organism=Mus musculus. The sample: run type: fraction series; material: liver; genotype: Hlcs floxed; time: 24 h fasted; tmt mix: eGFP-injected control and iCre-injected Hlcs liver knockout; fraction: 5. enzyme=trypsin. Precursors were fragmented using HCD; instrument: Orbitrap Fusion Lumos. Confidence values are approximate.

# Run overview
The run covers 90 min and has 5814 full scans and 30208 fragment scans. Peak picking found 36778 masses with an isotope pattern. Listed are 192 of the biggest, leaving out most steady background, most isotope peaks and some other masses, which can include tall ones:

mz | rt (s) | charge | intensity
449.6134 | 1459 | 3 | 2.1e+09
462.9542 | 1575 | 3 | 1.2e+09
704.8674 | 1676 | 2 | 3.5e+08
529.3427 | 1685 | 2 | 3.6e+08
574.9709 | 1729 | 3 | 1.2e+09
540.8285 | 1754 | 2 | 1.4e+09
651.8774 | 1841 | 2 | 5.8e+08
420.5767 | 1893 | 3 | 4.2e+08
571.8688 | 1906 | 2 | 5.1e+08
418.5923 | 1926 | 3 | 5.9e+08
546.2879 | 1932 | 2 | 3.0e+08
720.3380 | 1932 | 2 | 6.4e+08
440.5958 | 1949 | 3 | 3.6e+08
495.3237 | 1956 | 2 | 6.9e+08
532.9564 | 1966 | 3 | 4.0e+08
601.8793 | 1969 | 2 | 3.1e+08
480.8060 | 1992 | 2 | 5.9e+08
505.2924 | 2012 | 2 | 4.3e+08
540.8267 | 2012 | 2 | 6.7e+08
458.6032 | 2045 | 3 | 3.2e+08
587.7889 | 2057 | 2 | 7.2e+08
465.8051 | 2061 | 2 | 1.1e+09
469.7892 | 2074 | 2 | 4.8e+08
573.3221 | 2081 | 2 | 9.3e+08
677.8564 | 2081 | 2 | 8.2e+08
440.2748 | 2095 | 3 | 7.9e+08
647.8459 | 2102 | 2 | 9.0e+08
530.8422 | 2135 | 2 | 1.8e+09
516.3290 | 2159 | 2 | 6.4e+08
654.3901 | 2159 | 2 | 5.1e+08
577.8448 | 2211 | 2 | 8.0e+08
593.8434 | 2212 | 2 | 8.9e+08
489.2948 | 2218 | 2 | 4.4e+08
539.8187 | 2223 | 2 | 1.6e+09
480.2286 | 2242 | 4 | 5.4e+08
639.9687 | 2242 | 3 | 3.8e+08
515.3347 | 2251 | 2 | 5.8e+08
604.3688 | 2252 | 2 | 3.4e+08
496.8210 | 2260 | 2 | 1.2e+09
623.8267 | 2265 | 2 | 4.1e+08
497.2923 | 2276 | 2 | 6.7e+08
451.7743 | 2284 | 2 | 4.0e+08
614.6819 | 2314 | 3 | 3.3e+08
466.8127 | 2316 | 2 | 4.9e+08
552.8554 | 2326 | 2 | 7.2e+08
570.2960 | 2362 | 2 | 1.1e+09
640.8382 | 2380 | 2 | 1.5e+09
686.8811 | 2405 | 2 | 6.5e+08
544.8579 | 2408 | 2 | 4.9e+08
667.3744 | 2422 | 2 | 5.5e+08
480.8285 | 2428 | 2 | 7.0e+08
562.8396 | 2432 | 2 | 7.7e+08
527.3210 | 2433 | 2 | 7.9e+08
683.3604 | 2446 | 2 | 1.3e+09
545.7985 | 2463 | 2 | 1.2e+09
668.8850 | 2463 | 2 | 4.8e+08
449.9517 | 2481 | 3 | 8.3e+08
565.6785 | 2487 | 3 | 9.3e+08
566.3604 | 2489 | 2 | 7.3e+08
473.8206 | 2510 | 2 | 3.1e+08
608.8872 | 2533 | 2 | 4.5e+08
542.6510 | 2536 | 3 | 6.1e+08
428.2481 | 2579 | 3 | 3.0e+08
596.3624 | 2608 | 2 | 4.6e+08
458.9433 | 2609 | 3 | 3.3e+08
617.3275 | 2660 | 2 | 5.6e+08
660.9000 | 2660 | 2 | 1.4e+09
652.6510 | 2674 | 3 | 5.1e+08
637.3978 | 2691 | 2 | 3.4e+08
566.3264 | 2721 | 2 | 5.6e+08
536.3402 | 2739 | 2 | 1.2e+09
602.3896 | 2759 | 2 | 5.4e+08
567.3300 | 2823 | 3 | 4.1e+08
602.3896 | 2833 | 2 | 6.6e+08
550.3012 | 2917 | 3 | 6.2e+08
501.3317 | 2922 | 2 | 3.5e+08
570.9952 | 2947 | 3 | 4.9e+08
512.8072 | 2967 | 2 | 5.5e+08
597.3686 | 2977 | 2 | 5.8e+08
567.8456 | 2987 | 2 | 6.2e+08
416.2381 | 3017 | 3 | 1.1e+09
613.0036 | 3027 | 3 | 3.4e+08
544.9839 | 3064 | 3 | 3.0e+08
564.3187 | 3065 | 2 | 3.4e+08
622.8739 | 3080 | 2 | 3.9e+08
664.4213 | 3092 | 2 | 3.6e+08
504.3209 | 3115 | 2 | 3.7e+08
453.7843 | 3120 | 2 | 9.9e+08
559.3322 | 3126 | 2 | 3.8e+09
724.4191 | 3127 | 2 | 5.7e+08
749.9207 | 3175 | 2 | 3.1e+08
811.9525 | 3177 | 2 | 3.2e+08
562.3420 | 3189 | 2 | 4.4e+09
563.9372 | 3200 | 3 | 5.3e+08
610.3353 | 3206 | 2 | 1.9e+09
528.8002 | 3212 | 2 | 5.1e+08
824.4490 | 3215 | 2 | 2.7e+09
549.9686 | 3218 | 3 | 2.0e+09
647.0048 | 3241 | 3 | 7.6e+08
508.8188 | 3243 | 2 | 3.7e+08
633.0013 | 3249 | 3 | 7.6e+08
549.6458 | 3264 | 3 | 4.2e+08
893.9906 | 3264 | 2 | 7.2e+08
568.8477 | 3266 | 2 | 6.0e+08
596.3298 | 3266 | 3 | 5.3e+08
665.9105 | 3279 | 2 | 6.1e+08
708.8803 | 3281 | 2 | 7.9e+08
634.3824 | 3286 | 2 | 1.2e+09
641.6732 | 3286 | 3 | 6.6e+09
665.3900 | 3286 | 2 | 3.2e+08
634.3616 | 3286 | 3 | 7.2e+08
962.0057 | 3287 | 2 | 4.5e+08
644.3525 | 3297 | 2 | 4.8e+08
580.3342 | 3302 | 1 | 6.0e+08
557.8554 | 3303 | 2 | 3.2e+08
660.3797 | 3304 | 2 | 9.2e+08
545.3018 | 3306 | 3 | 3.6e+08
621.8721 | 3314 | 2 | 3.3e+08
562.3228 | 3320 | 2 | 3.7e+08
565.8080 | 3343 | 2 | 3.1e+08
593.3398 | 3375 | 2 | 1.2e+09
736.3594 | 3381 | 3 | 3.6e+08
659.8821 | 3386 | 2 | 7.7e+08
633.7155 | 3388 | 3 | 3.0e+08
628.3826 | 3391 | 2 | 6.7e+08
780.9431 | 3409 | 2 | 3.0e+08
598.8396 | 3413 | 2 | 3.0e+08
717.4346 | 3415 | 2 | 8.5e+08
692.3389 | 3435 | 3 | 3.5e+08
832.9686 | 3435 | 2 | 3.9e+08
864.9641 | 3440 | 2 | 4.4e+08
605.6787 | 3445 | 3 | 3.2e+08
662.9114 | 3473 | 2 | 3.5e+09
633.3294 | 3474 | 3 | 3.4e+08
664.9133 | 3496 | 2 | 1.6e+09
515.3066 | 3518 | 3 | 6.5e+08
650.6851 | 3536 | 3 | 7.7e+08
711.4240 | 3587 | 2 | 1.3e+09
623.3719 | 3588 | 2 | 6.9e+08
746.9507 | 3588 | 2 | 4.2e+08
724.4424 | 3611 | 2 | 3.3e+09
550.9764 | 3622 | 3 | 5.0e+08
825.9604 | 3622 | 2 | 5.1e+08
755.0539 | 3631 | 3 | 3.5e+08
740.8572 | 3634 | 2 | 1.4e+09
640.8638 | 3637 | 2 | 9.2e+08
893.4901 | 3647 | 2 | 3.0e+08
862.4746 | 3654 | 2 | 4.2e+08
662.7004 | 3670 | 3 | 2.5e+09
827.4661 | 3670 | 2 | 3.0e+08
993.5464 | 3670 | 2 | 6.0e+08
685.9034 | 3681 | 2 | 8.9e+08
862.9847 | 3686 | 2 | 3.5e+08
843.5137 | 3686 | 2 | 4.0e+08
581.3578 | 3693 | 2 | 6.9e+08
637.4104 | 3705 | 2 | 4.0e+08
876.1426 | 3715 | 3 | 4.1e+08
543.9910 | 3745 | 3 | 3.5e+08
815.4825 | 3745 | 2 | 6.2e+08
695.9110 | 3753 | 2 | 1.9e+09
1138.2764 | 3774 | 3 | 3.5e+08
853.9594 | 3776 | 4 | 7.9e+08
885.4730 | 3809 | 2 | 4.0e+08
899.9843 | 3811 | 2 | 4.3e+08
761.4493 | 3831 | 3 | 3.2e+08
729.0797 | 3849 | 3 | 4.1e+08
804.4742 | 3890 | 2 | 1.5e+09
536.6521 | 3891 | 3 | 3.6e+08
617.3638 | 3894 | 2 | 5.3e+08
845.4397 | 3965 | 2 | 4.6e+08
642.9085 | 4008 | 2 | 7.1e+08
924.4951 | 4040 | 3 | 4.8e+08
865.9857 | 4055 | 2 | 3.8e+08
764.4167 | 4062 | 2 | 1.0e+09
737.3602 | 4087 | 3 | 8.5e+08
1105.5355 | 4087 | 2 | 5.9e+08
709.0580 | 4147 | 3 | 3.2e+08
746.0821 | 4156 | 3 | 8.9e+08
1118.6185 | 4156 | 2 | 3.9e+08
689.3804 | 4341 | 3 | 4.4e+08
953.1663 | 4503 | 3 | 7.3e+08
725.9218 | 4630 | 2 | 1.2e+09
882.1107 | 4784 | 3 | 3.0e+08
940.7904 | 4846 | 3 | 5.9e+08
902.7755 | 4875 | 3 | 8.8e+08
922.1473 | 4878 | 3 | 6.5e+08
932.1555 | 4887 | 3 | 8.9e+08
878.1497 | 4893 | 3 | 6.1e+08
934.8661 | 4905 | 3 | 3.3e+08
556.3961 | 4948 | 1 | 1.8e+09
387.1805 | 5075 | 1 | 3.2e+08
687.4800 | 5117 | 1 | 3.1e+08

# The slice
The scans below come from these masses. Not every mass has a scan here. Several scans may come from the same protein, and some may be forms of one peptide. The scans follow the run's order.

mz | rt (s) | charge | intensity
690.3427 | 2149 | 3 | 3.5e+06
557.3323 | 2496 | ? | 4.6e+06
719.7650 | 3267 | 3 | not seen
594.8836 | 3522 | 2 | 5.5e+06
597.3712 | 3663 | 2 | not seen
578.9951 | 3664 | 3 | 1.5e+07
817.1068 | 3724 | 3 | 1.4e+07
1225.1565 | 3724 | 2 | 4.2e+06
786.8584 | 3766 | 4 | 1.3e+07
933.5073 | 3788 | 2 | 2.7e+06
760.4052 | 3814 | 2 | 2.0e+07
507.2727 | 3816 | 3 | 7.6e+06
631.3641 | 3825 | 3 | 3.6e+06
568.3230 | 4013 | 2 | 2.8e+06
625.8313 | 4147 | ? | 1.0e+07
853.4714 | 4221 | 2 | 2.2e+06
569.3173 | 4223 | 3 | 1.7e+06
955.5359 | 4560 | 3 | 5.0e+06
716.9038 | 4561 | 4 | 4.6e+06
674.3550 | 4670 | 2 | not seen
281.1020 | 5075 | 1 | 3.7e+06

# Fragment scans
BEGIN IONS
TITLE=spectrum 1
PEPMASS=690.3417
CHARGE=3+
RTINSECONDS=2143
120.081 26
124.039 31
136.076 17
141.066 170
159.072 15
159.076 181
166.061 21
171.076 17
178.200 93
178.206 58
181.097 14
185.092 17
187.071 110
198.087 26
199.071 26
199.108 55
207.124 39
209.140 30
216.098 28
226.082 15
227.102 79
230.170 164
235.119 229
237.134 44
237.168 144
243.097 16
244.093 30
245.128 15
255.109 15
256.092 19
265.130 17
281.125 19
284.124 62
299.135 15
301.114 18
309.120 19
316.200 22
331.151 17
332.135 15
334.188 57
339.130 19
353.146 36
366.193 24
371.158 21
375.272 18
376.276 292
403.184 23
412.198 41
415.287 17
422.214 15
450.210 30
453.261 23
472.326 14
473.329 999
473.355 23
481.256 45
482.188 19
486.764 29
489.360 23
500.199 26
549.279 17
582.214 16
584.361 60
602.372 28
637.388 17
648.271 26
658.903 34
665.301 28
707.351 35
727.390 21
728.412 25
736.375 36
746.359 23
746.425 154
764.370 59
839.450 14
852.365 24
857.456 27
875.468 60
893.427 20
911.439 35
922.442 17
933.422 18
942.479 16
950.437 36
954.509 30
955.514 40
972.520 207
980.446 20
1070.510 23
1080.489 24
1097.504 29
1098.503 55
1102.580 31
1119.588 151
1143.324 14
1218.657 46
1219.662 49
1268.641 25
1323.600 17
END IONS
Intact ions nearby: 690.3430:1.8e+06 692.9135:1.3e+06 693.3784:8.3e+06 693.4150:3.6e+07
Candidates: {"GEGGTTNPHVFPEGSEPK[+229.1629]": 0.99}
Marked peaks: y2 473.329 | y1 376.276 | int(PH) 235.119 | y7 972.520 | a2 159.076 | cleaved tag 230.170 | y5 746.425 | y8 1119.588 | y2++ 237.168 | b2 187.071 | int(PE) 227.102 | int(PEG) 284.124 | y3-H2O 584.361 | y6 875.468 | int(PHV) 334.188 | int(PE-CO) 199.108 | y9 isotope 1219.662 | y9 1218.657 | int(PHVF) 481.256 | int(HV) 237.134 | int(PH-CO) 207.124 | b10 950.437 | int(PHVFPE) 707.351 | b3 244.093 | y7-H2O 954.509 | int(TNPH) 450.210 | int(HV-CO) 209.140 | y7++ 486.764 | b11 1097.504 | a3 216.098 | y3 602.372 | y6-H2O 857.456 | imm F 120.081 | int(PEGSE) 500.199 | y5-H2O 728.412 | int(PEGS) 371.158 | b4 301.114 | a10 922.442 | b13 1323.600 | int(FP) 245.128 | b3-H2O 226.082

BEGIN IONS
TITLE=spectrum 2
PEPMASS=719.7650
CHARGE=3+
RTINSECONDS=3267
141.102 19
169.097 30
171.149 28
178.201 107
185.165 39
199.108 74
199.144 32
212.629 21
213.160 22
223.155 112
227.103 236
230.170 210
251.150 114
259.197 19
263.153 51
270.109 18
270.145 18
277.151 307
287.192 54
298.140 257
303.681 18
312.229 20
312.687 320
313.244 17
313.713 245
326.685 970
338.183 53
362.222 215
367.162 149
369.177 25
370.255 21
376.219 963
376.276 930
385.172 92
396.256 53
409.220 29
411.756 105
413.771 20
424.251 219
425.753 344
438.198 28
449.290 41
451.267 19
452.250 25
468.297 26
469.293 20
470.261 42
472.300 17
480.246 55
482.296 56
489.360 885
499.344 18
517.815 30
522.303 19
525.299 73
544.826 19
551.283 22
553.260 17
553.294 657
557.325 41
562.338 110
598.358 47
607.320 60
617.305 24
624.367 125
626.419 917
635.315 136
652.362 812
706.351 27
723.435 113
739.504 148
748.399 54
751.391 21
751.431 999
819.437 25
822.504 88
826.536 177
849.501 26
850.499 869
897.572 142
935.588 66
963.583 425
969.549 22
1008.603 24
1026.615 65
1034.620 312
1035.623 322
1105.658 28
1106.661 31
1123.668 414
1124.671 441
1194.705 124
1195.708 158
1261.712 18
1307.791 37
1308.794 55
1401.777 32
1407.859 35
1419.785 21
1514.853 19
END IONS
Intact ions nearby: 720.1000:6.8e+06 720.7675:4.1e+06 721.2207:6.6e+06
Candidates: {"[+229.1629]-GHEVVVIAPEASIHIK[+229.1629]": 0.99}
Marked peaks: b5 751.431 | b4++ 326.685 | b5++ 376.219 | y1 376.276 | y3 626.419 | y2 489.360 | b6 850.499 | b4 652.362 | b3 553.294 | y8 isotope 1124.671 | b7 963.583 | y8 1123.668 | b6++ 425.753 | b8 isotope 1035.623 | b8 1034.620 | b3++ 277.151 | int(APE) 298.140 | y3++ 313.713 | int(PE) 227.103 | b2 424.251 | cleaved tag 230.170 | y5 826.536 | y9 isotope 1195.708 | y4 739.504 | y6 897.572 | int(PEASIH) 635.315 | a4 624.367 | y9 1194.705 | int(IH) 251.150 | a5 723.435 | int(IH-CO) 223.155 | y8++ 562.338 | int(PEAS) 385.172 | a6 822.504 | int(PE-CO) 199.108 | a3 525.299 | a7 935.588 | y7 1026.615 | b7++ 482.296 | y10 isotope 1308.794 | b1 287.192 | a2 396.256 | int(SIH) 338.183 | y6++ 449.290 | int(VI-CO) 185.165 | y10 1307.791 | int(VV) 199.144 | y8-H2O isotope 1106.661 | int(AP) 169.097 | b8++ 517.815 | int(ASIH) 409.220 | y8-H2O 1105.658 | int(VV-CO) 171.149 | int(APEA) 369.177 | y7-H2O 1008.603 | int(VI) 213.160 | b2++ 212.629 | y4++ 370.255 | int(VVI) 312.229 | y5++ 413.771 | int(AP-CO) 141.102 | int(SIHI) 451.267 | a1 259.197

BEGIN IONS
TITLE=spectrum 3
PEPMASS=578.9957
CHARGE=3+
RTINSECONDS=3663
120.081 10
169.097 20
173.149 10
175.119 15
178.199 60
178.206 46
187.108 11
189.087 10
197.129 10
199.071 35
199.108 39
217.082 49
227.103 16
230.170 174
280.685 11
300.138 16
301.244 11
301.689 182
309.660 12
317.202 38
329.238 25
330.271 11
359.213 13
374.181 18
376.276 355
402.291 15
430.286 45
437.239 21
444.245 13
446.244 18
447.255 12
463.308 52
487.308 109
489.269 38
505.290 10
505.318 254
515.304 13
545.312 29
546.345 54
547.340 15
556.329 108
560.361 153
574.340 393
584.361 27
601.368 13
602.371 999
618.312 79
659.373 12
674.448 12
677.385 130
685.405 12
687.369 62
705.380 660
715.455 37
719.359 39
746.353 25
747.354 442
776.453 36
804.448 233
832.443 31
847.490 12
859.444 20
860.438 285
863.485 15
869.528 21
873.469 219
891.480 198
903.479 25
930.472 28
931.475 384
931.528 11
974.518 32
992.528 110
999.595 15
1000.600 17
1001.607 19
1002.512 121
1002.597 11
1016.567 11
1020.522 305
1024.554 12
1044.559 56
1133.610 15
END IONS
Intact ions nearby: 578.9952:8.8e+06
Candidates: {"[+229.1629]-SLGSMVSEIPEK[+229.1629]": 0.99}
Marked peaks: y3 602.371 | b5 705.380 | b4 574.340 | y1 376.276 | b8 1020.522 | y2 505.318 | b6 804.448 | b7-H2O 873.469 | b7 891.480 | y3++ 301.689 | cleaved tag 230.170 | a5 677.385 | b8-H2O 1002.512 | a8 992.528 | b3 487.308 | b4-H2O 556.329 | b5-H2O 687.369 | a4 546.345 | int(SE) 217.082 | b2 430.286 | int(PE-CO) 199.108 | b1 317.202 | y4 715.455 | a6 776.453 | int(SE-H2O) 199.071 | y3-H2O 584.361 | int(VS-H2O) 169.097 | int(PE) 227.103 | a2 402.291 | b9 1133.610 | a7 863.485 | int(VS) 187.108 | y6 931.528 | int(SE-CO) 189.087

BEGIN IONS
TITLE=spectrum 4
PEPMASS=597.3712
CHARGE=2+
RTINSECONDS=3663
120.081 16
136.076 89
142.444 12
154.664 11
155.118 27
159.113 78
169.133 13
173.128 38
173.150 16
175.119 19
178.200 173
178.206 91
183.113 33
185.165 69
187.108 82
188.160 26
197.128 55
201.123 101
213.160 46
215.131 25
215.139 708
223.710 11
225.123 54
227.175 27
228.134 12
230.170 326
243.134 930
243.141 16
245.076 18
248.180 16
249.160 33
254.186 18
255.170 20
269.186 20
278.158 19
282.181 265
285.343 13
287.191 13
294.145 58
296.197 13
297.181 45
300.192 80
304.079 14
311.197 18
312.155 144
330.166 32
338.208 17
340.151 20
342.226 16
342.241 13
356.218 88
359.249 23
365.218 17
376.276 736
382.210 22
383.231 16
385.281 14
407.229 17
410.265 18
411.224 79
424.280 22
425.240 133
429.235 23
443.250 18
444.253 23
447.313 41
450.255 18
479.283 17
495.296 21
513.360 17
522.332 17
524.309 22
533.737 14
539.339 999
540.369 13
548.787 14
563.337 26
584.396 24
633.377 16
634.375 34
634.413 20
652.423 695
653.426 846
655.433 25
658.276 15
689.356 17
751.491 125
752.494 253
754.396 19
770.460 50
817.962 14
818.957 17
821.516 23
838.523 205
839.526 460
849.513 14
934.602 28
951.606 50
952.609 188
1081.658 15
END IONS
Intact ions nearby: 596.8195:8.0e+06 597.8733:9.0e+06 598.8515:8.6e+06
Candidates: {"LELSVLYK[+229.1629]": 0.99}
Marked peaks: y2 539.339 | b2 243.134 | y1 376.276 | a2 215.139 | y3 652.423 | cleaved tag 230.170 | int(LSV-H2O) 282.181 | y5 838.523 | int(ELS-H2O) 312.155 | b4-H2O 425.240 | y4 751.491 | int(LS) 201.123 | imm Y 136.076 | b3 356.218 | int(SV) 187.108 | int(LSV) 300.192 | int(SV-CO) 159.113 | int(VL-CO) 185.165 | b2-H2O 225.123 | y6 951.606 | int(VL) 213.160 | int(LS-CO) 173.128 | int(LS-H2O) 183.113 | int(ELS) 330.166 | y1-NH3 359.249 | int(ELSV) 429.235 | b5-H2O 524.309 | y3-H2O 634.413 | b4 443.250 | b3-H2O 338.208

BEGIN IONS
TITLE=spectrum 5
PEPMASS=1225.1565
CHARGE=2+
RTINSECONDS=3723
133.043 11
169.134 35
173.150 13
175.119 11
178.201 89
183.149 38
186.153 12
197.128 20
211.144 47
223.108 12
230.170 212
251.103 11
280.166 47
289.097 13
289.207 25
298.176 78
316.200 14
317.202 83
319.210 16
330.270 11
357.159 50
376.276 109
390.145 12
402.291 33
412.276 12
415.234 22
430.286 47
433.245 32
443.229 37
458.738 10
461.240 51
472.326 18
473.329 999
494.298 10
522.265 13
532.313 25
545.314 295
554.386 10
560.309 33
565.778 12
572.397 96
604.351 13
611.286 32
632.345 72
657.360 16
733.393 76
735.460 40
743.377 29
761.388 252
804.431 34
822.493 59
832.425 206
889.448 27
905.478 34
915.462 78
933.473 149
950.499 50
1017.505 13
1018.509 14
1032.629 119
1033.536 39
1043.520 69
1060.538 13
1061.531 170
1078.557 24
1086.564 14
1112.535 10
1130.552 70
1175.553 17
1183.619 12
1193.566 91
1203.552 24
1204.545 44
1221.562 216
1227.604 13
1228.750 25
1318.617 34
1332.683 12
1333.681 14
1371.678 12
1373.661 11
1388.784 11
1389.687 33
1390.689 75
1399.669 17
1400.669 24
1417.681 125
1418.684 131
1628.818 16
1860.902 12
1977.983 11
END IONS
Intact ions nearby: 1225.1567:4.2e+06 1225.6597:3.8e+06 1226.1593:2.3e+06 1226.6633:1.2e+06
Candidates: {"[+229.1629]-SLDSEATQC[+57.0215]PVPLSYVPK[+229.1629]": 0.99}
Marked peaks: y2 473.329 | b3 545.314 | b5 761.388 | b9 1221.562 | cleaved tag 230.170 | b6 832.425 | b8 1061.531 | b7 933.473 | b11 isotope 1418.684 | b11 1417.681 | y7 1032.629 | y1 376.276 | y3 572.397 | a9 1193.566 | b1 317.202 | int(PLS) 298.176 | b7-H2O 915.462 | a5 733.393 | b4 632.345 | b8-H2O 1043.520 | y5 822.493 | int(PLSY) 461.240 | int(C[+57.0215]PV) 357.159 | int(PLS-H2O) 280.166 | b2 430.286 | int(PL) 211.144 | b9-NH3 1204.545 | y4 735.460 | a8 1033.536 | int(PL-CO) 183.149 | int(PV-CO) 169.134 | a6 804.431 | b10 1318.617 | a7 905.478 | a11 1389.687 | a2 402.291 | int(PLSYV) 560.309 | b5-H2O 743.377 | y9 1228.750 | a1 289.207 | b9-H2O 1203.552 | b11-NH3 1400.669 | int(PV) 197.128 | b11-H2O 1399.669 | int(PVPLSY) 657.360 | a4 604.351 | int(QC[+57.0215]) 289.097 | int(SY-CO) 223.108 | b15-NH3 1860.902 | int(TQC[+57.0215]) 390.145 | b2-H2O 412.276 | y10 1388.784 | int(SY) 251.103 | imm C(cam) 133.043 | y3-H2O 554.386 | int(PVPLS) 494.298

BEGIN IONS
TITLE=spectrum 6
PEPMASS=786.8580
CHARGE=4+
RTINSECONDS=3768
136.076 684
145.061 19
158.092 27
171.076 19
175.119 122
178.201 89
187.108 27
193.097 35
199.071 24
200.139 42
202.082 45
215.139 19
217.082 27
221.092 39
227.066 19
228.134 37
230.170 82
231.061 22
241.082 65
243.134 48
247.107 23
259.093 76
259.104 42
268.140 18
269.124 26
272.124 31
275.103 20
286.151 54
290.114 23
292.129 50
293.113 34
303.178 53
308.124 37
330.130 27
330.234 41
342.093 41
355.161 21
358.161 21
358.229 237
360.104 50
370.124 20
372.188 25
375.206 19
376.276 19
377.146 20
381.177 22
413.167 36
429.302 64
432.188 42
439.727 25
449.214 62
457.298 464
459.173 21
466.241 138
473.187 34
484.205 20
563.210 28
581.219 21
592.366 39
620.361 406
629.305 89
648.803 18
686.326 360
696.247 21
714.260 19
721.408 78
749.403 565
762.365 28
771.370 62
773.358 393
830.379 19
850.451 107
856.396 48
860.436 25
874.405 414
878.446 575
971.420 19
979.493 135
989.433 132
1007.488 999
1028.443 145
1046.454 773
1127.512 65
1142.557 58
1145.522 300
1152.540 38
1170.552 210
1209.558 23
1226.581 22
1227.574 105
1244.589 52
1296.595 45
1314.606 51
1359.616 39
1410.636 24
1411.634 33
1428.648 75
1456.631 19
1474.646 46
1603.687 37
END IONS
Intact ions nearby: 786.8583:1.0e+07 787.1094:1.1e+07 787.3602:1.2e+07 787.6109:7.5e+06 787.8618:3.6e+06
Candidates: {"[+229.1629]-QVYEEEYGSNLEDDVVGDTSGYYQR": 0.99}
Marked peaks: b6 1007.488 | y9 1046.454 | imm Y 136.076 | b5 878.446 | b4 749.403 | b2 457.298 | y7 874.405 | b3 620.361 | y6 773.358 | y5 686.326 | y10 1145.522 | b1 358.229 | b7 1170.552 | y9-H2O 1028.443 | y3 466.241 | a6 979.493 | y8 989.433 | y1 175.119 | a5 850.451 | b8 1227.574 | y4 629.305 | cleaved tag 230.170 | a4 721.408 | int(EE) 259.093 | b10 1428.648 | int(EE-H2O) 241.082 | y10-H2O 1127.512 | a2 429.302 | y3-NH3 449.214 | a7 1142.557 | y2-NH3 286.151 | y2 303.178 | y11 1244.589 | b9 1314.606 | int(YQ) 292.129 | int(EDD) 360.104 | int(LE) 243.134 | y7-H2O 856.396 | y13 1474.646 | int(SN) 202.082 | b9-H2O 1296.595 | int(GSN) 259.104 | int(NL-CO) 200.139 | int(EDD-H2O) 342.093 | a1 330.234 | a3 592.366 | y12 1359.616 | int(YG) 221.092 | b7-H2O 1152.540 | int(NL) 228.134 | y14 1603.687 | int(YGS) 308.124 | int(YG-CO) 193.097 | int(LEDD) 473.187 | int(YE) 293.113 | b10-NH3 1411.634 | int(VGD) 272.124 | y1-NH3 158.092 | int(DT) 217.082 | int(DDV) 330.130 | int(GSNL) 372.188 | b5-H2O 860.436 | int(DT-H2O) 199.071 | b10-H2O 1410.636 | int(YGS-H2O) 290.114 | b8-H2O 1209.558 | y11-H2O 1226.581 | int(DD) 231.061 | int(EDDV) 459.173 | int(LED) 358.161 | int(YE-H2O) 275.103 | int(GS) 145.061 | y8-H2O 971.420 | y13-H2O 1456.631 | int(LE-CO) 215.139

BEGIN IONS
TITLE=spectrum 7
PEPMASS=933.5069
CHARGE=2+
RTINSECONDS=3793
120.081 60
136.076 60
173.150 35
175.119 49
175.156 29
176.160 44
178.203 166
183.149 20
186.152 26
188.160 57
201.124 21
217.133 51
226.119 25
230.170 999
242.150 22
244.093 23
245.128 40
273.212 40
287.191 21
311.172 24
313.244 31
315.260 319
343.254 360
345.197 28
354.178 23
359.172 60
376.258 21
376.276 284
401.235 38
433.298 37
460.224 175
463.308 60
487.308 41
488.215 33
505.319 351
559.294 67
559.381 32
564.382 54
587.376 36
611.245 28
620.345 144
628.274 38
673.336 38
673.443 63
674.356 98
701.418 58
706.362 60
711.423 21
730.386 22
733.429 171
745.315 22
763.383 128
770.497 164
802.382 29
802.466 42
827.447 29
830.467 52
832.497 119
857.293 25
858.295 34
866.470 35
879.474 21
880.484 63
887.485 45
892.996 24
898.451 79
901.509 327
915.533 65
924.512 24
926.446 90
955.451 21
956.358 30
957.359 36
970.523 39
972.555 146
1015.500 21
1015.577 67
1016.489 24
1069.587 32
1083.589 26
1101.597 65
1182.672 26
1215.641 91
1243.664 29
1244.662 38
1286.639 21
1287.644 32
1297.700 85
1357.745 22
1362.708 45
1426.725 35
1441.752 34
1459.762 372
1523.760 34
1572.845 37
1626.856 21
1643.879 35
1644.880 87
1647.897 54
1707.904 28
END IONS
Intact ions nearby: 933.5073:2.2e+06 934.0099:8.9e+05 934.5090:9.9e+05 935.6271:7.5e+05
Candidates: {"[+229.1629]-LPFNEGM[+15.9949]VLDEK[+229.1629]": 0.99}
Marked peaks: cleaved tag 230.170 | y11-CH4SO 1459.762 | b1 343.254 | y2 505.319 | p-CH4SO++ 901.509 | a1 315.260 | y1 376.276 | y4 733.429 | y7-CH4SO 972.555 | y3 620.345 | y5 832.497 | y9-CH4SO 1215.641 | b10-CH4SO 1297.700 | y6-CH4SO 915.533 | y8-CH4SO 1101.597 | int(PFN) 359.172 | imm F 120.081 | b4 701.418 | b5 830.467 | b6 887.485 | y10-CH4SO 1362.708 | a5 802.466 | y2-H2O 487.308 | b7-CH4SO 970.523 | b3 587.376 | y11 1523.760 | int(PFNE) 488.215 | b8-CH4SO 1069.587 | a3 559.381 | b9-CH4SO 1182.672 | p-H2O++ 924.512

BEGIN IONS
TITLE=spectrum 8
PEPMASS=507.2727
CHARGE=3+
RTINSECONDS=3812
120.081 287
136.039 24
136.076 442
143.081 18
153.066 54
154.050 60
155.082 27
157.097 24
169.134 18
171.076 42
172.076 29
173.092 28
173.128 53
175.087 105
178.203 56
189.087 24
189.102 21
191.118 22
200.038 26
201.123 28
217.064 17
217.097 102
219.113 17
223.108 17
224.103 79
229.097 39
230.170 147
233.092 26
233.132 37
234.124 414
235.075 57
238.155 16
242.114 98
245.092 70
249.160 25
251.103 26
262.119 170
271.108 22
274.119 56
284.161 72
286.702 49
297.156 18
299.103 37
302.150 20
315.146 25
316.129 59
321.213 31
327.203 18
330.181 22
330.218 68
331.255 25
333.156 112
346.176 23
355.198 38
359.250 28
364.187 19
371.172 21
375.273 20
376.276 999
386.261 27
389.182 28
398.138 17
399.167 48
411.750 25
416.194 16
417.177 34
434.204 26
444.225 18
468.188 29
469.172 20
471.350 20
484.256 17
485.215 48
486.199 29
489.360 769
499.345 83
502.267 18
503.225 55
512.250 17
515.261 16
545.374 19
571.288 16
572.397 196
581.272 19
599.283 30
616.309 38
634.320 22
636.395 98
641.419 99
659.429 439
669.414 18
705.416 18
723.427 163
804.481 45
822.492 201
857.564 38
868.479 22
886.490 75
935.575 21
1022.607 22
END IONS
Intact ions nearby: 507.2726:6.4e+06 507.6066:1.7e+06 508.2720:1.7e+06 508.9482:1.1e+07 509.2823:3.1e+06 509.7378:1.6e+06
Candidates: {"NFATSLYSM[+15.9949]IK[+229.1629]": 0.99}
Marked peaks: y1 376.276 | y2 489.360 | imm Y 136.076 | y4-CH4SO 659.429 | a2 234.124 | imm F 120.081 | y5-CH4SO 822.492 | y3-CH4SO 572.397 | b2 262.119 | y4 723.427 | cleaved tag 230.170 | b3 333.156 | y3 636.395 | y5 886.490 | b2-NH3 245.092 | b3-NH3 316.129 | int(SM[+15.9949]) 235.075 | b5-H2O 503.225 | int(SL-CO) 173.128 | int(TS-H2O) 171.076 | b6-H2O 616.309 | b4-NH3 417.177 | y1-NH3 359.250 | int(AT) 173.092 | int(SL) 201.123 | int(AT-H2O) 155.082 | b4 434.204 | int(YS) 251.103 | int(YS-H2O) 233.092 | b3-H2O 315.146 | int(TS) 189.087 | int(SLY-H2O) 346.176 | y5-H2O 868.479 | y7-CH4SO 1022.607 | b6 634.320 | int(FA-CO) 191.118 | y6-CH4SO 935.575 | y2-H2O 471.350 | int(SLY) 364.187 | y4-H2O 705.416 | int(SM[+15.9949]-H2O) 217.064 | int(FA) 219.113 | int(YS-CO) 223.108 | int(YSM[+15.9949]) 398.138 | b4-H2O 416.194

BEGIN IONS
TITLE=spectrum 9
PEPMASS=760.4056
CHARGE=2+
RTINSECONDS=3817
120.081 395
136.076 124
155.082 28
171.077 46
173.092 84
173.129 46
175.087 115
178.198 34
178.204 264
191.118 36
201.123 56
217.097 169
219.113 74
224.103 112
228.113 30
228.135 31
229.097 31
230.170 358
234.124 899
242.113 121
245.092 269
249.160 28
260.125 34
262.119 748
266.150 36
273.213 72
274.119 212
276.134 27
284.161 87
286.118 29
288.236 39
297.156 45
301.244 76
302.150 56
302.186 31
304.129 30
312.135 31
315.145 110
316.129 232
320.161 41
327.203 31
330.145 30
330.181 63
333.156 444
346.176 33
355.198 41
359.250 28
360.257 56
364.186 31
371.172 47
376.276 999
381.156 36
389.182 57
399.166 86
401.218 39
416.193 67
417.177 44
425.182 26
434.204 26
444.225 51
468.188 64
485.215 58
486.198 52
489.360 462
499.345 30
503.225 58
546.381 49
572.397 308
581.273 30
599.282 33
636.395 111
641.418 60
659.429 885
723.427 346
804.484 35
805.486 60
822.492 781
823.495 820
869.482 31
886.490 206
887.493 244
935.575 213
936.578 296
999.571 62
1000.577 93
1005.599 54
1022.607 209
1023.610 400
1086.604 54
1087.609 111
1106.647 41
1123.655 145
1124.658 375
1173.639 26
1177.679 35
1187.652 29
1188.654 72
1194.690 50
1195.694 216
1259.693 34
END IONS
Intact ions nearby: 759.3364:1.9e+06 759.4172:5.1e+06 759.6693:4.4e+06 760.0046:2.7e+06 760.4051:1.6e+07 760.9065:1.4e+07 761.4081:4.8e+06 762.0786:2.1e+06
The same neutral mass as scan 8, at another charge and at about the same time. Shared peaks include scan 8's b2, b3, b4, y1, y2, y3, y4 and y5.
Candidates: {"NFATSLYSM[+15.9949]IK[+229.1629]": 0.99}
Marked peaks: y1 376.276 | a2 234.124 | y4-CH4SO 659.429 | y5-CH4SO isotope 823.495 | y5-CH4SO 822.492 | b2 262.119 | y2 489.360 | b3 333.156 | imm F 120.081 | cleaved tag 230.170 | y4 723.427 | y3-CH4SO 572.397 | b2-NH3 245.092 | b3-NH3 316.129 | y6-CH4SO 935.575 | y7-CH4SO 1022.607 | y5 886.490 | y8-CH4SO 1123.655 | imm Y 136.076 | int(ATS-H2O) 242.113 | y3 636.395 | b3-H2O 315.145 | b4-H2O 416.193 | y6 999.571 | b5-H2O 503.225 | int(FAT-H2O) 302.150 | y7 1086.604 | y9-CH4SO 1194.690 | b4-NH3 417.177 | int(FAT) 320.161 | int(ATS) 260.125 | int(SLY-H2O) 346.176 | int(SLY) 364.186 | y8 1187.652 | y1-NH3 359.250 | b4 434.204

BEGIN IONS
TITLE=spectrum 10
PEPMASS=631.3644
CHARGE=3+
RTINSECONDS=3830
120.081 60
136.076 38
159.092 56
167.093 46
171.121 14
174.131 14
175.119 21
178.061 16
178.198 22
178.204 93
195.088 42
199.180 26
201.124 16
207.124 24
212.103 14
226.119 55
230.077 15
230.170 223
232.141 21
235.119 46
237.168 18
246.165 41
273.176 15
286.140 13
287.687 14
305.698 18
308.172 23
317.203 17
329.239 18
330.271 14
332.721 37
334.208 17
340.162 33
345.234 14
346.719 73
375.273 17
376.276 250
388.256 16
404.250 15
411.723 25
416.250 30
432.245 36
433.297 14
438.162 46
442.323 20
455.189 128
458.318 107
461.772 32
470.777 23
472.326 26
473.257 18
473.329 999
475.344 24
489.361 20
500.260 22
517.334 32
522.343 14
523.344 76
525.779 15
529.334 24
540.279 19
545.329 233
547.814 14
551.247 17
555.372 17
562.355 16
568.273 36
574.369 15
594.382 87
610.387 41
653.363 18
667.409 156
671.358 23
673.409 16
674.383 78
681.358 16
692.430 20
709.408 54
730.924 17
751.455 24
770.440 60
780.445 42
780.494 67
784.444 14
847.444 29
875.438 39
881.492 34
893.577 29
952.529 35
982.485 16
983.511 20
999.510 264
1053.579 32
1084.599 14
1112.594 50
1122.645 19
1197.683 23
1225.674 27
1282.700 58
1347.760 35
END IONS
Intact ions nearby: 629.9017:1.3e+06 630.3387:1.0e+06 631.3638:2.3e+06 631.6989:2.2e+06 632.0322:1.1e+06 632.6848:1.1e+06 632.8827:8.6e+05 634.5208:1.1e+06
Candidates: {"[+229.1629]-W[+15.9949]LPQNDLLGHPK[+229.1629]": 0.65, "[+229.1629]-W[+15.9949]IPQNDLLGHPK[+229.1629]": 0.25}
Mass alone cannot separate the I and L versions.
Marked peaks (best match): y2 473.329 | b6 999.510 | y1 376.276 | b2 545.329 | cleaved tag 230.170 | y4 667.409 | int(PQND) 455.189 | y10++ 674.383 | y5 780.494 | b4 770.440 | b9 1282.700 | imm W 159.092 | int(PQ) 226.119 | b7 1112.594 | int(HP) 235.119 | int(GH-CO) 167.093 | int(GH) 195.088 | y3 610.387 | int(PQNDL) 568.273 | b1 432.245 | y10 1347.760 | int(PQN) 340.162 | a2 517.334 | y6 893.577 | b8 1225.674 | int(HP-CO) 207.124 | a8 1197.683 | int(LGH) 308.172 | y8 1122.645 | y3++ 305.698 | y2++ 237.168 | y11++ 730.924 | y4++ 334.208 | int(PQNDLL) 681.358 | b6-NH3 982.485 | a1 404.250 | int(ND) 230.077 | a7 1084.599

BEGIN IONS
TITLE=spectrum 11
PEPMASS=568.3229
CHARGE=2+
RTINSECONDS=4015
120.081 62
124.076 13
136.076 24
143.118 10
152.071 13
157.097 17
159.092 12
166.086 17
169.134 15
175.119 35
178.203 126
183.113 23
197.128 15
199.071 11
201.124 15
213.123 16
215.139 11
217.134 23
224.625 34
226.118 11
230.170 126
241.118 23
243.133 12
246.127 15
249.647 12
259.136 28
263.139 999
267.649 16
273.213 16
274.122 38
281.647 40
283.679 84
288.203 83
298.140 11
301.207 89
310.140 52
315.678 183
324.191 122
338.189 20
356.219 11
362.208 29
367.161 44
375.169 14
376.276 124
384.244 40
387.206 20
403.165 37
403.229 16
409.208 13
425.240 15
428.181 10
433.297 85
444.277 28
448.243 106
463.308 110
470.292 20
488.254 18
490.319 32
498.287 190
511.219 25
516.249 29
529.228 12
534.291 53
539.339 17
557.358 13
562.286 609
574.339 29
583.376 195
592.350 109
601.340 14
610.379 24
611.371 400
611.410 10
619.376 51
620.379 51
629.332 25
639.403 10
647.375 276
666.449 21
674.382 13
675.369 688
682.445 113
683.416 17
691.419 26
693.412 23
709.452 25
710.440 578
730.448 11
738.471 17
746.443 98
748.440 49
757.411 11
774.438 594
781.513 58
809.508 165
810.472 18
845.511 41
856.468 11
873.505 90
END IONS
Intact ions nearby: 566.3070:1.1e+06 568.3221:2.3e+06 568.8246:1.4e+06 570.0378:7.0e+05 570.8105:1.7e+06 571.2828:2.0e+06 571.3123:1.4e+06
Candidates: {"[+229.1629]-AM[+15.9949]NIVVPF": 0.99}
Marked peaks: y2 263.139 | b4 675.369 | b3 562.286 | b5 774.438 | b5-CH4SO 710.440 | b4-CH4SO 611.371 | a4 647.375 | b3-CH4SO 498.287 | b6-CH4SO 809.508 | cleaved tag 230.170 | b2 448.243 | a5 746.443 | b6 873.505 | b1 301.207 | imm F 120.081 | a3 534.291 | a6 845.511 | b2-CH4SO 384.244 | y3 362.208 | y1 166.086 | a1 273.213 | int(VP) 197.128 | int(VP-CO) 169.134 | int(M[+15.9949]NI) 375.169 | b5-NH3 757.411

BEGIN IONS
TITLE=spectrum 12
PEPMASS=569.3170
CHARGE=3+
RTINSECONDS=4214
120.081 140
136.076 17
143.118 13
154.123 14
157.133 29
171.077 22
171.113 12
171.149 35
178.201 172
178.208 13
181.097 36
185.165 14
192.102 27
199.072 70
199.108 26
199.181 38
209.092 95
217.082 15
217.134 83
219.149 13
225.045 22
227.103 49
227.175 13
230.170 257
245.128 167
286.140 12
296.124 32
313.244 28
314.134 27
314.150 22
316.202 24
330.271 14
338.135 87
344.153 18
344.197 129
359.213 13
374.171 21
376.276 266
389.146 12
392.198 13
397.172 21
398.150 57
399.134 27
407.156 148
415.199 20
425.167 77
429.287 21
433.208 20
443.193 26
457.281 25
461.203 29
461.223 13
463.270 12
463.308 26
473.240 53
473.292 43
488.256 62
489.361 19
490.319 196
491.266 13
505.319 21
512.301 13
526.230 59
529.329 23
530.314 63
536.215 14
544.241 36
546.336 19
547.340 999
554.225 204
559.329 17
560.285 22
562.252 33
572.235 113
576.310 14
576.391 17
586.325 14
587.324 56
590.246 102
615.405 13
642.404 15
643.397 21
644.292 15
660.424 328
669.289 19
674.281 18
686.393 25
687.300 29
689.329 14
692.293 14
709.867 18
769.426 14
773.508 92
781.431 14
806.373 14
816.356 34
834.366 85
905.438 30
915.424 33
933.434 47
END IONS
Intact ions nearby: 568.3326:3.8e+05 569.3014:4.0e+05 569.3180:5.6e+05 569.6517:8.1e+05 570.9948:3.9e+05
Candidates: {"EPESFPFVILGNK[+229.1629]": 0.99}
Marked peaks: y3 547.340 | y4 660.424 | y1 376.276 | cleaved tag 230.170 | y2 490.319 | int(FP) 245.128 | imm F 120.081 | int(PFV) 344.197 | b5-H2O 572.235 | b5 590.246 | b2-H2O 209.092 | y5 773.508 | b3-H2O 338.135 | b7 834.366 | int(FP-CO) 217.134 | b4-H2O 425.167 | int(ES-H2O) 199.072 | y3-NH3 530.314 | b2 227.103 | b8 933.434 | y2-NH3 473.292 | int(IL-CO) 199.181 | b7-H2O 816.356 | a5 562.252 | b8-H2O 915.424 | int(PES-H2O) 296.124 | a8 905.438 | int(PESF) 461.203 | b6 687.300 | int(PES) 314.134 | a2 199.108 | int(PFVI) 457.281 | y3-H2O 529.329 | y4-NH3 643.397 | b6-H2O 669.289 | int(ES) 217.082 | a7 806.373 | int(IL) 227.175 | int(FPF) 392.198 | int(FPFV) 491.266 | int(LG-CO) 143.118 | int(LG) 171.113

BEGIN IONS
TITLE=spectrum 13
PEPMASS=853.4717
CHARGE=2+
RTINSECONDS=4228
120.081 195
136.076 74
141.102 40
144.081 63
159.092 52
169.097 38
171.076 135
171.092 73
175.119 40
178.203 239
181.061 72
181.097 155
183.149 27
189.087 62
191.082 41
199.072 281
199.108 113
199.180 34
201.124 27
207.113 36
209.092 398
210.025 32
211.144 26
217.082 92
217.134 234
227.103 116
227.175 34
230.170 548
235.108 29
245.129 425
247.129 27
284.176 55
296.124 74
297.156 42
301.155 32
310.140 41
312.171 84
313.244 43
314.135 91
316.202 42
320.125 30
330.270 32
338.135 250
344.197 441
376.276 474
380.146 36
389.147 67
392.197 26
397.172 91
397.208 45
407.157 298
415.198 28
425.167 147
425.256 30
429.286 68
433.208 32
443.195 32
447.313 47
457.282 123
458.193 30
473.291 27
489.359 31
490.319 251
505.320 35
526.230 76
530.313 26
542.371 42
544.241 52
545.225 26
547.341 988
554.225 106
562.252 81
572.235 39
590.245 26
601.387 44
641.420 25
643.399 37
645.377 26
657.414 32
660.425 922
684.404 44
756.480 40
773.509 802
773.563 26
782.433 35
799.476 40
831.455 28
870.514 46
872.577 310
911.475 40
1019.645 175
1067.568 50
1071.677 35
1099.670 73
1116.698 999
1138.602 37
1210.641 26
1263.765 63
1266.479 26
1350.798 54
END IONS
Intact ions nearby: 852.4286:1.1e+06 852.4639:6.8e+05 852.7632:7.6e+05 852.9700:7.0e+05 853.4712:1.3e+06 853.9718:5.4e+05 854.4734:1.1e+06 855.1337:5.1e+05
Same neutral mass as scan 12, in a different charge state and at about the same time. Shared peaks include that scan's b2, b5, y1, y2, y3, y4 and y5.
Candidates: {"EPESFPFVILGNK[+229.1629]": 0.99}
Marked peaks: y8 1116.698 | y3 547.341 | y4 660.425 | y5 773.509 | cleaved tag 230.170 | y1 376.276 | int(PFV) 344.197 | int(FP) 245.129 | b2-H2O 209.092 | y6 872.577 | int(ES-H2O) 199.072 | y2 490.319 | b3-H2O 338.135 | int(FP-CO) 217.134 | imm F 120.081 | y7 1019.645 | b4-H2O 425.167 | int(PFVI) 457.282 | b2 227.103 | a2 199.108 | int(ES) 217.082 | int(PES) 314.135 | a5 562.252 | int(PES-H2O) 296.124 | y8-NH3 1099.670 | y9 1263.765 | int(ES-CO) 189.087 | y10 1350.798 | y5-NH3 756.480 | b5-H2O 572.235 | y4-NH3 643.399 | int(SF-CO) 207.113 | int(IL-CO) 199.180 | int(IL) 227.175 | int(SF) 235.108 | y2-NH3 473.291 | y3-NH3 530.313 | int(FPF) 392.197 | b5 590.245

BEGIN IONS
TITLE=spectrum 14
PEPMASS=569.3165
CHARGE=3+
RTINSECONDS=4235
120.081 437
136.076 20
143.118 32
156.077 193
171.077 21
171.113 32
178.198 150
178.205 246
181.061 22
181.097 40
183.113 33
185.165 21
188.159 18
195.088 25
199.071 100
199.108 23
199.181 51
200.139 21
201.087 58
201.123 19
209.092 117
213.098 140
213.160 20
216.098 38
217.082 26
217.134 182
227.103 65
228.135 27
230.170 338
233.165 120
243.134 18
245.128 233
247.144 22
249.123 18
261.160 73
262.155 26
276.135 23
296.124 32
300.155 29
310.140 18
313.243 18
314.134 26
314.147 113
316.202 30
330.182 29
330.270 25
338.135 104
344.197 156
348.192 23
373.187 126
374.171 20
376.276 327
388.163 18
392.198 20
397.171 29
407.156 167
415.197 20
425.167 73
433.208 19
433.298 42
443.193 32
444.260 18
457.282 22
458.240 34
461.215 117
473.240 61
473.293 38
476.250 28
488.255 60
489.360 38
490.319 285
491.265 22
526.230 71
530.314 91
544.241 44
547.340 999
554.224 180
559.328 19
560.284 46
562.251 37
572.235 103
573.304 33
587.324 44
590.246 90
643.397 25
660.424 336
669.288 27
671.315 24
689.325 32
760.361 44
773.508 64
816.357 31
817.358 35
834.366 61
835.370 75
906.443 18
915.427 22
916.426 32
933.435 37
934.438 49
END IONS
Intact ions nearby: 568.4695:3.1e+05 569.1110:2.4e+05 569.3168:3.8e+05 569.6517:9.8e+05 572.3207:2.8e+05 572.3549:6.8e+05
The same neutral mass as scan 13, in a different charge state and at about the same time. Recurring here: that scan's b2, b5, y1, y2, y3, y4 and y5.
Candidates: {"EPESFPFVILGNK[+229.1629]": 0.99}
Marked peaks: y3 547.340 | imm F 120.081 | cleaved tag 230.170 | y4 660.424 | y1 376.276 | y2 490.319 | int(FP) 245.128 | int(FP-CO) 217.134 | int(PFV) 344.197 | b2-H2O 209.092 | b3-H2O 338.135 | b5-H2O 572.235 | int(ES-H2O) 199.071 | y3-NH3 530.314 | b5 590.246 | b4-H2O 425.167 | b2 227.103 | y5 773.508 | b7 834.366 | y2-NH3 473.293 | b8 933.435 | a5 562.251 | int(LG) 171.113 | int(LG-CO) 143.118 | int(PES-H2O) 296.124 | b7-H2O 816.357 | b6-H2O 669.288 | int(ES) 217.082 | int(PES) 314.134 | y4-NH3 643.397 | a2 199.108 | int(PFVI) 457.282 | int(FPFV) 491.265 | b8-H2O 915.427 | int(FV) 247.144 | int(VI-CO) 185.165 | int(VI) 213.160 | int(FPF) 392.198

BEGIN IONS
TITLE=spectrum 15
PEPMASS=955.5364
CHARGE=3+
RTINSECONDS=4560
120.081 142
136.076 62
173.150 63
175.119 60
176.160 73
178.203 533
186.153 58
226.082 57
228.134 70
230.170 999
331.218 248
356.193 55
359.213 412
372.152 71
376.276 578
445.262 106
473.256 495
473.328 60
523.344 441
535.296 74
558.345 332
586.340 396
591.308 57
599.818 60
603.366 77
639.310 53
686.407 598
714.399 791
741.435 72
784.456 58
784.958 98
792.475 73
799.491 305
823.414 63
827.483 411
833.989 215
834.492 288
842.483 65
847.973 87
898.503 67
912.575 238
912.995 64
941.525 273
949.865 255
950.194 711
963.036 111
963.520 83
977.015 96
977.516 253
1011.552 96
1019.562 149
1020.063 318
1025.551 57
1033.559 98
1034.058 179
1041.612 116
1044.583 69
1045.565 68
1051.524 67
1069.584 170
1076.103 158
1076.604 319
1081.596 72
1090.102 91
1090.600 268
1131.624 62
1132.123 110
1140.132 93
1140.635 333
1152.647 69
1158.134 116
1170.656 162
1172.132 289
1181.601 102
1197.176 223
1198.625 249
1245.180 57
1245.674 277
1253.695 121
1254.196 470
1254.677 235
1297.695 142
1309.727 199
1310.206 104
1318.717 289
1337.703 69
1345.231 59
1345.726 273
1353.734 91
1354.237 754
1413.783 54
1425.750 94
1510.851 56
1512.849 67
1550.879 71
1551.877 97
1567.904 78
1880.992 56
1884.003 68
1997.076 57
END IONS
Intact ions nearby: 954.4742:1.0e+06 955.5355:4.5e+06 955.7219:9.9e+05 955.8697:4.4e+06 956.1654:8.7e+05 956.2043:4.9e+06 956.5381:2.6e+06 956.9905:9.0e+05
Candidates: {"[+229.1629]-ENLQLNQEVGAIREELLYFK[+229.1629]": 0.99}
Marked peaks: cleaved tag 230.170 | b4 714.399 | p-NH3+++ isotope 950.194 | y3 686.407 | y1 376.276 | b2 473.256 | y2 523.344 | b1 359.213 | b5 827.483 | b3 586.340 | a3 558.345 | y16++ isotope 1076.604 | y15++ isotope 1020.063 | y4 799.491 | y12++ isotope 834.492 | b6 941.525 | p-NH3+++ 949.865 | b8 1198.625 | a1 331.218 | y5 912.575 | y12++ 833.989 | y8-NH3 1309.727 | b16++ isotope 1034.058 | b7 1069.584 | y7 1170.656 | y16++ 1076.103 | y15++ 1019.562 | imm F 120.081 | b9 1297.695 | y19++ 1253.695 | y6 1041.612 | y17-NH3++ isotope 1132.123 | a2 445.262 | b8-NH3 1181.601 | y11++ isotope 784.958 | b16++ 1033.559 | y11-NH3 isotope 1551.877 | b15++ 977.015 | b11 1425.750 | y17++ 1140.132 | b17++ 1090.102 | b13++ 847.973 | y11 1567.904 | b17-NH3++ 1081.596 | y11-NH3 1550.879 | int(NQE) 372.152 | int(NL) 228.134 | y7-H2O 1152.647 | y13++ 898.503 | y17-NH3++ 1131.624 | imm Y 136.076 | y11++ 784.456 | int(NLQ) 356.193

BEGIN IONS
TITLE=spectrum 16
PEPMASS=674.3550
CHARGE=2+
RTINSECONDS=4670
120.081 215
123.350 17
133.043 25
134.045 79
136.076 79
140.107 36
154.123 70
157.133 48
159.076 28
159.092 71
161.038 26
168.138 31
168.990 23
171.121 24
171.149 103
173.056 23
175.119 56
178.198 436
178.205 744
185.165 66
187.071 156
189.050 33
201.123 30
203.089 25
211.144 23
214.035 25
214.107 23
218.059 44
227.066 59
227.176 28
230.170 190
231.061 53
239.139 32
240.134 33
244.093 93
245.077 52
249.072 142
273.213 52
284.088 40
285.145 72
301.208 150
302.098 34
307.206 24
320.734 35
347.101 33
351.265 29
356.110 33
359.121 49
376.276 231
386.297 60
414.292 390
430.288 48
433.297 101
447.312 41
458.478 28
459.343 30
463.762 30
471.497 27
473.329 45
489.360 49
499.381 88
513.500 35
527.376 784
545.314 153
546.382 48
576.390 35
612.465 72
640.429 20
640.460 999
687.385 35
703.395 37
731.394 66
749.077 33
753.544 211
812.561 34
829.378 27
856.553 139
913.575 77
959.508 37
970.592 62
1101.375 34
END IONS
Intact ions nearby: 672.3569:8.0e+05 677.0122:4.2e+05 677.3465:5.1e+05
Candidates: {"[+229.1629]-ALLLLCGGEDD": 0.99}
Marked peaks: b4 640.460 | b3 527.376 | b2 414.292 | b5 753.544 | cleaved tag 230.170 | int(GE) 187.071 | b1 301.208 | y2 249.072 | b6 856.553 | int(GGE) 244.093 | a3 499.381 | y1 134.045 | b7 913.575 | a4 612.465 | b8 970.592 | a2 386.297 | int(ED-H2O) 227.066 | y2-H2O 231.061 | int(ED) 245.077 | a1 273.213 | int(GGED) 359.121 | int(CGG) 218.059 | int(GED-H2O) 284.088 | int(GED) 302.098 | int(CGGE) 347.101 | int(GE-CO) 159.076 | int(LL) 227.176 | int(CG) 161.038 | int(CG-CO) 133.043

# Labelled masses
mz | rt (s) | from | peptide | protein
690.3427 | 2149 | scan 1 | GEGGTTNPHVFPEGSEPK[+229.1629] | Otub1
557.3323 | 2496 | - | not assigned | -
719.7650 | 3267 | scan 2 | [+229.1629]-GHEVVVIAPEASIHIK[+229.1629] | Ugt1a1
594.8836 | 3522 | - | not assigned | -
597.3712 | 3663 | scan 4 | LELSVLYK[+229.1629] | Otub1
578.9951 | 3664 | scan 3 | [+229.1629]-SLGSMVSEIPEK[+229.1629] | Ugt1a1 (or a close relative)
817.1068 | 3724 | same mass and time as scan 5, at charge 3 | [+229.1629]-SLDSEATQC[+57.0215]PVPLSYVPK[+229.1629] | Ugt1a1
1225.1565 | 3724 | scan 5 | [+229.1629]-SLDSEATQC[+57.0215]PVPLSYVPK[+229.1629] | Ugt1a1
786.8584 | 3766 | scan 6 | [+229.1629]-QVYEEEYGSNLEDDVVGDTSGYYQR | Anxa5
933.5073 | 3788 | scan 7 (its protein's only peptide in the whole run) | [+229.1629]-LPFNEGM[+15.9949]VLDEK[+229.1629] | Abcb10 (rests on one peptide)
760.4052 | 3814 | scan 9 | NFATSLYSM[+15.9949]IK[+229.1629] | Anxa5
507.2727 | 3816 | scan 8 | NFATSLYSM[+15.9949]IK[+229.1629] | Anxa5
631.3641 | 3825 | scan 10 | [+229.1629]-W[+15.9949]LPQNDLLGHPK[+229.1629] (I or L uncertain) | Ugt1a1 (or a close relative)
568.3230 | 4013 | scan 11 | [+229.1629]-AM[+15.9949]NIVVPF | Abcb7
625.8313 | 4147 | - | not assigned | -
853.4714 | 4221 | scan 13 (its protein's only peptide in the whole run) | EPESFPFVILGNK[+229.1629] | Rab9a (rests on one peptide)
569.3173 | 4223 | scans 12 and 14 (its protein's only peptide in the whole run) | EPESFPFVILGNK[+229.1629] | Rab9a (rests on one peptide)
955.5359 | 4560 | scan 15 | [+229.1629]-ENLQLNQEVGAIREELLYFK[+229.1629] | Pter
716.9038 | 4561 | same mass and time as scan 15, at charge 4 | [+229.1629]-ENLQLNQEVGAIREELLYFK[+229.1629] | Pter
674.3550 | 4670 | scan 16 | [+229.1629]-ALLLLCGGEDD | Anxa5
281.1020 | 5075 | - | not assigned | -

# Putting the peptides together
- Scans 1 and 4: 2 peptides of Ubiquitin thioesterase OTUB1 (Otub1, Q7TQI3). These scans cover residues 52-59 and 239-256 of its 271 residues.
- Scans 2, 3, 5 and 10: 4 peptides of UDP-glucuronosyltransferase 1A1 (Ugt1a1, Q63886). These scans cover residues 56-71, 180-197, 308-319 and 356-367 of its 535 residues. 2 of the peptides could also come from a close relative.
- Scans 6, 8, 9 and 16: 3 peptides of Annexin A5 (Anxa5, P48036). These scans cover residues 125-149, 289-299 and 309-319 of its 319 residues.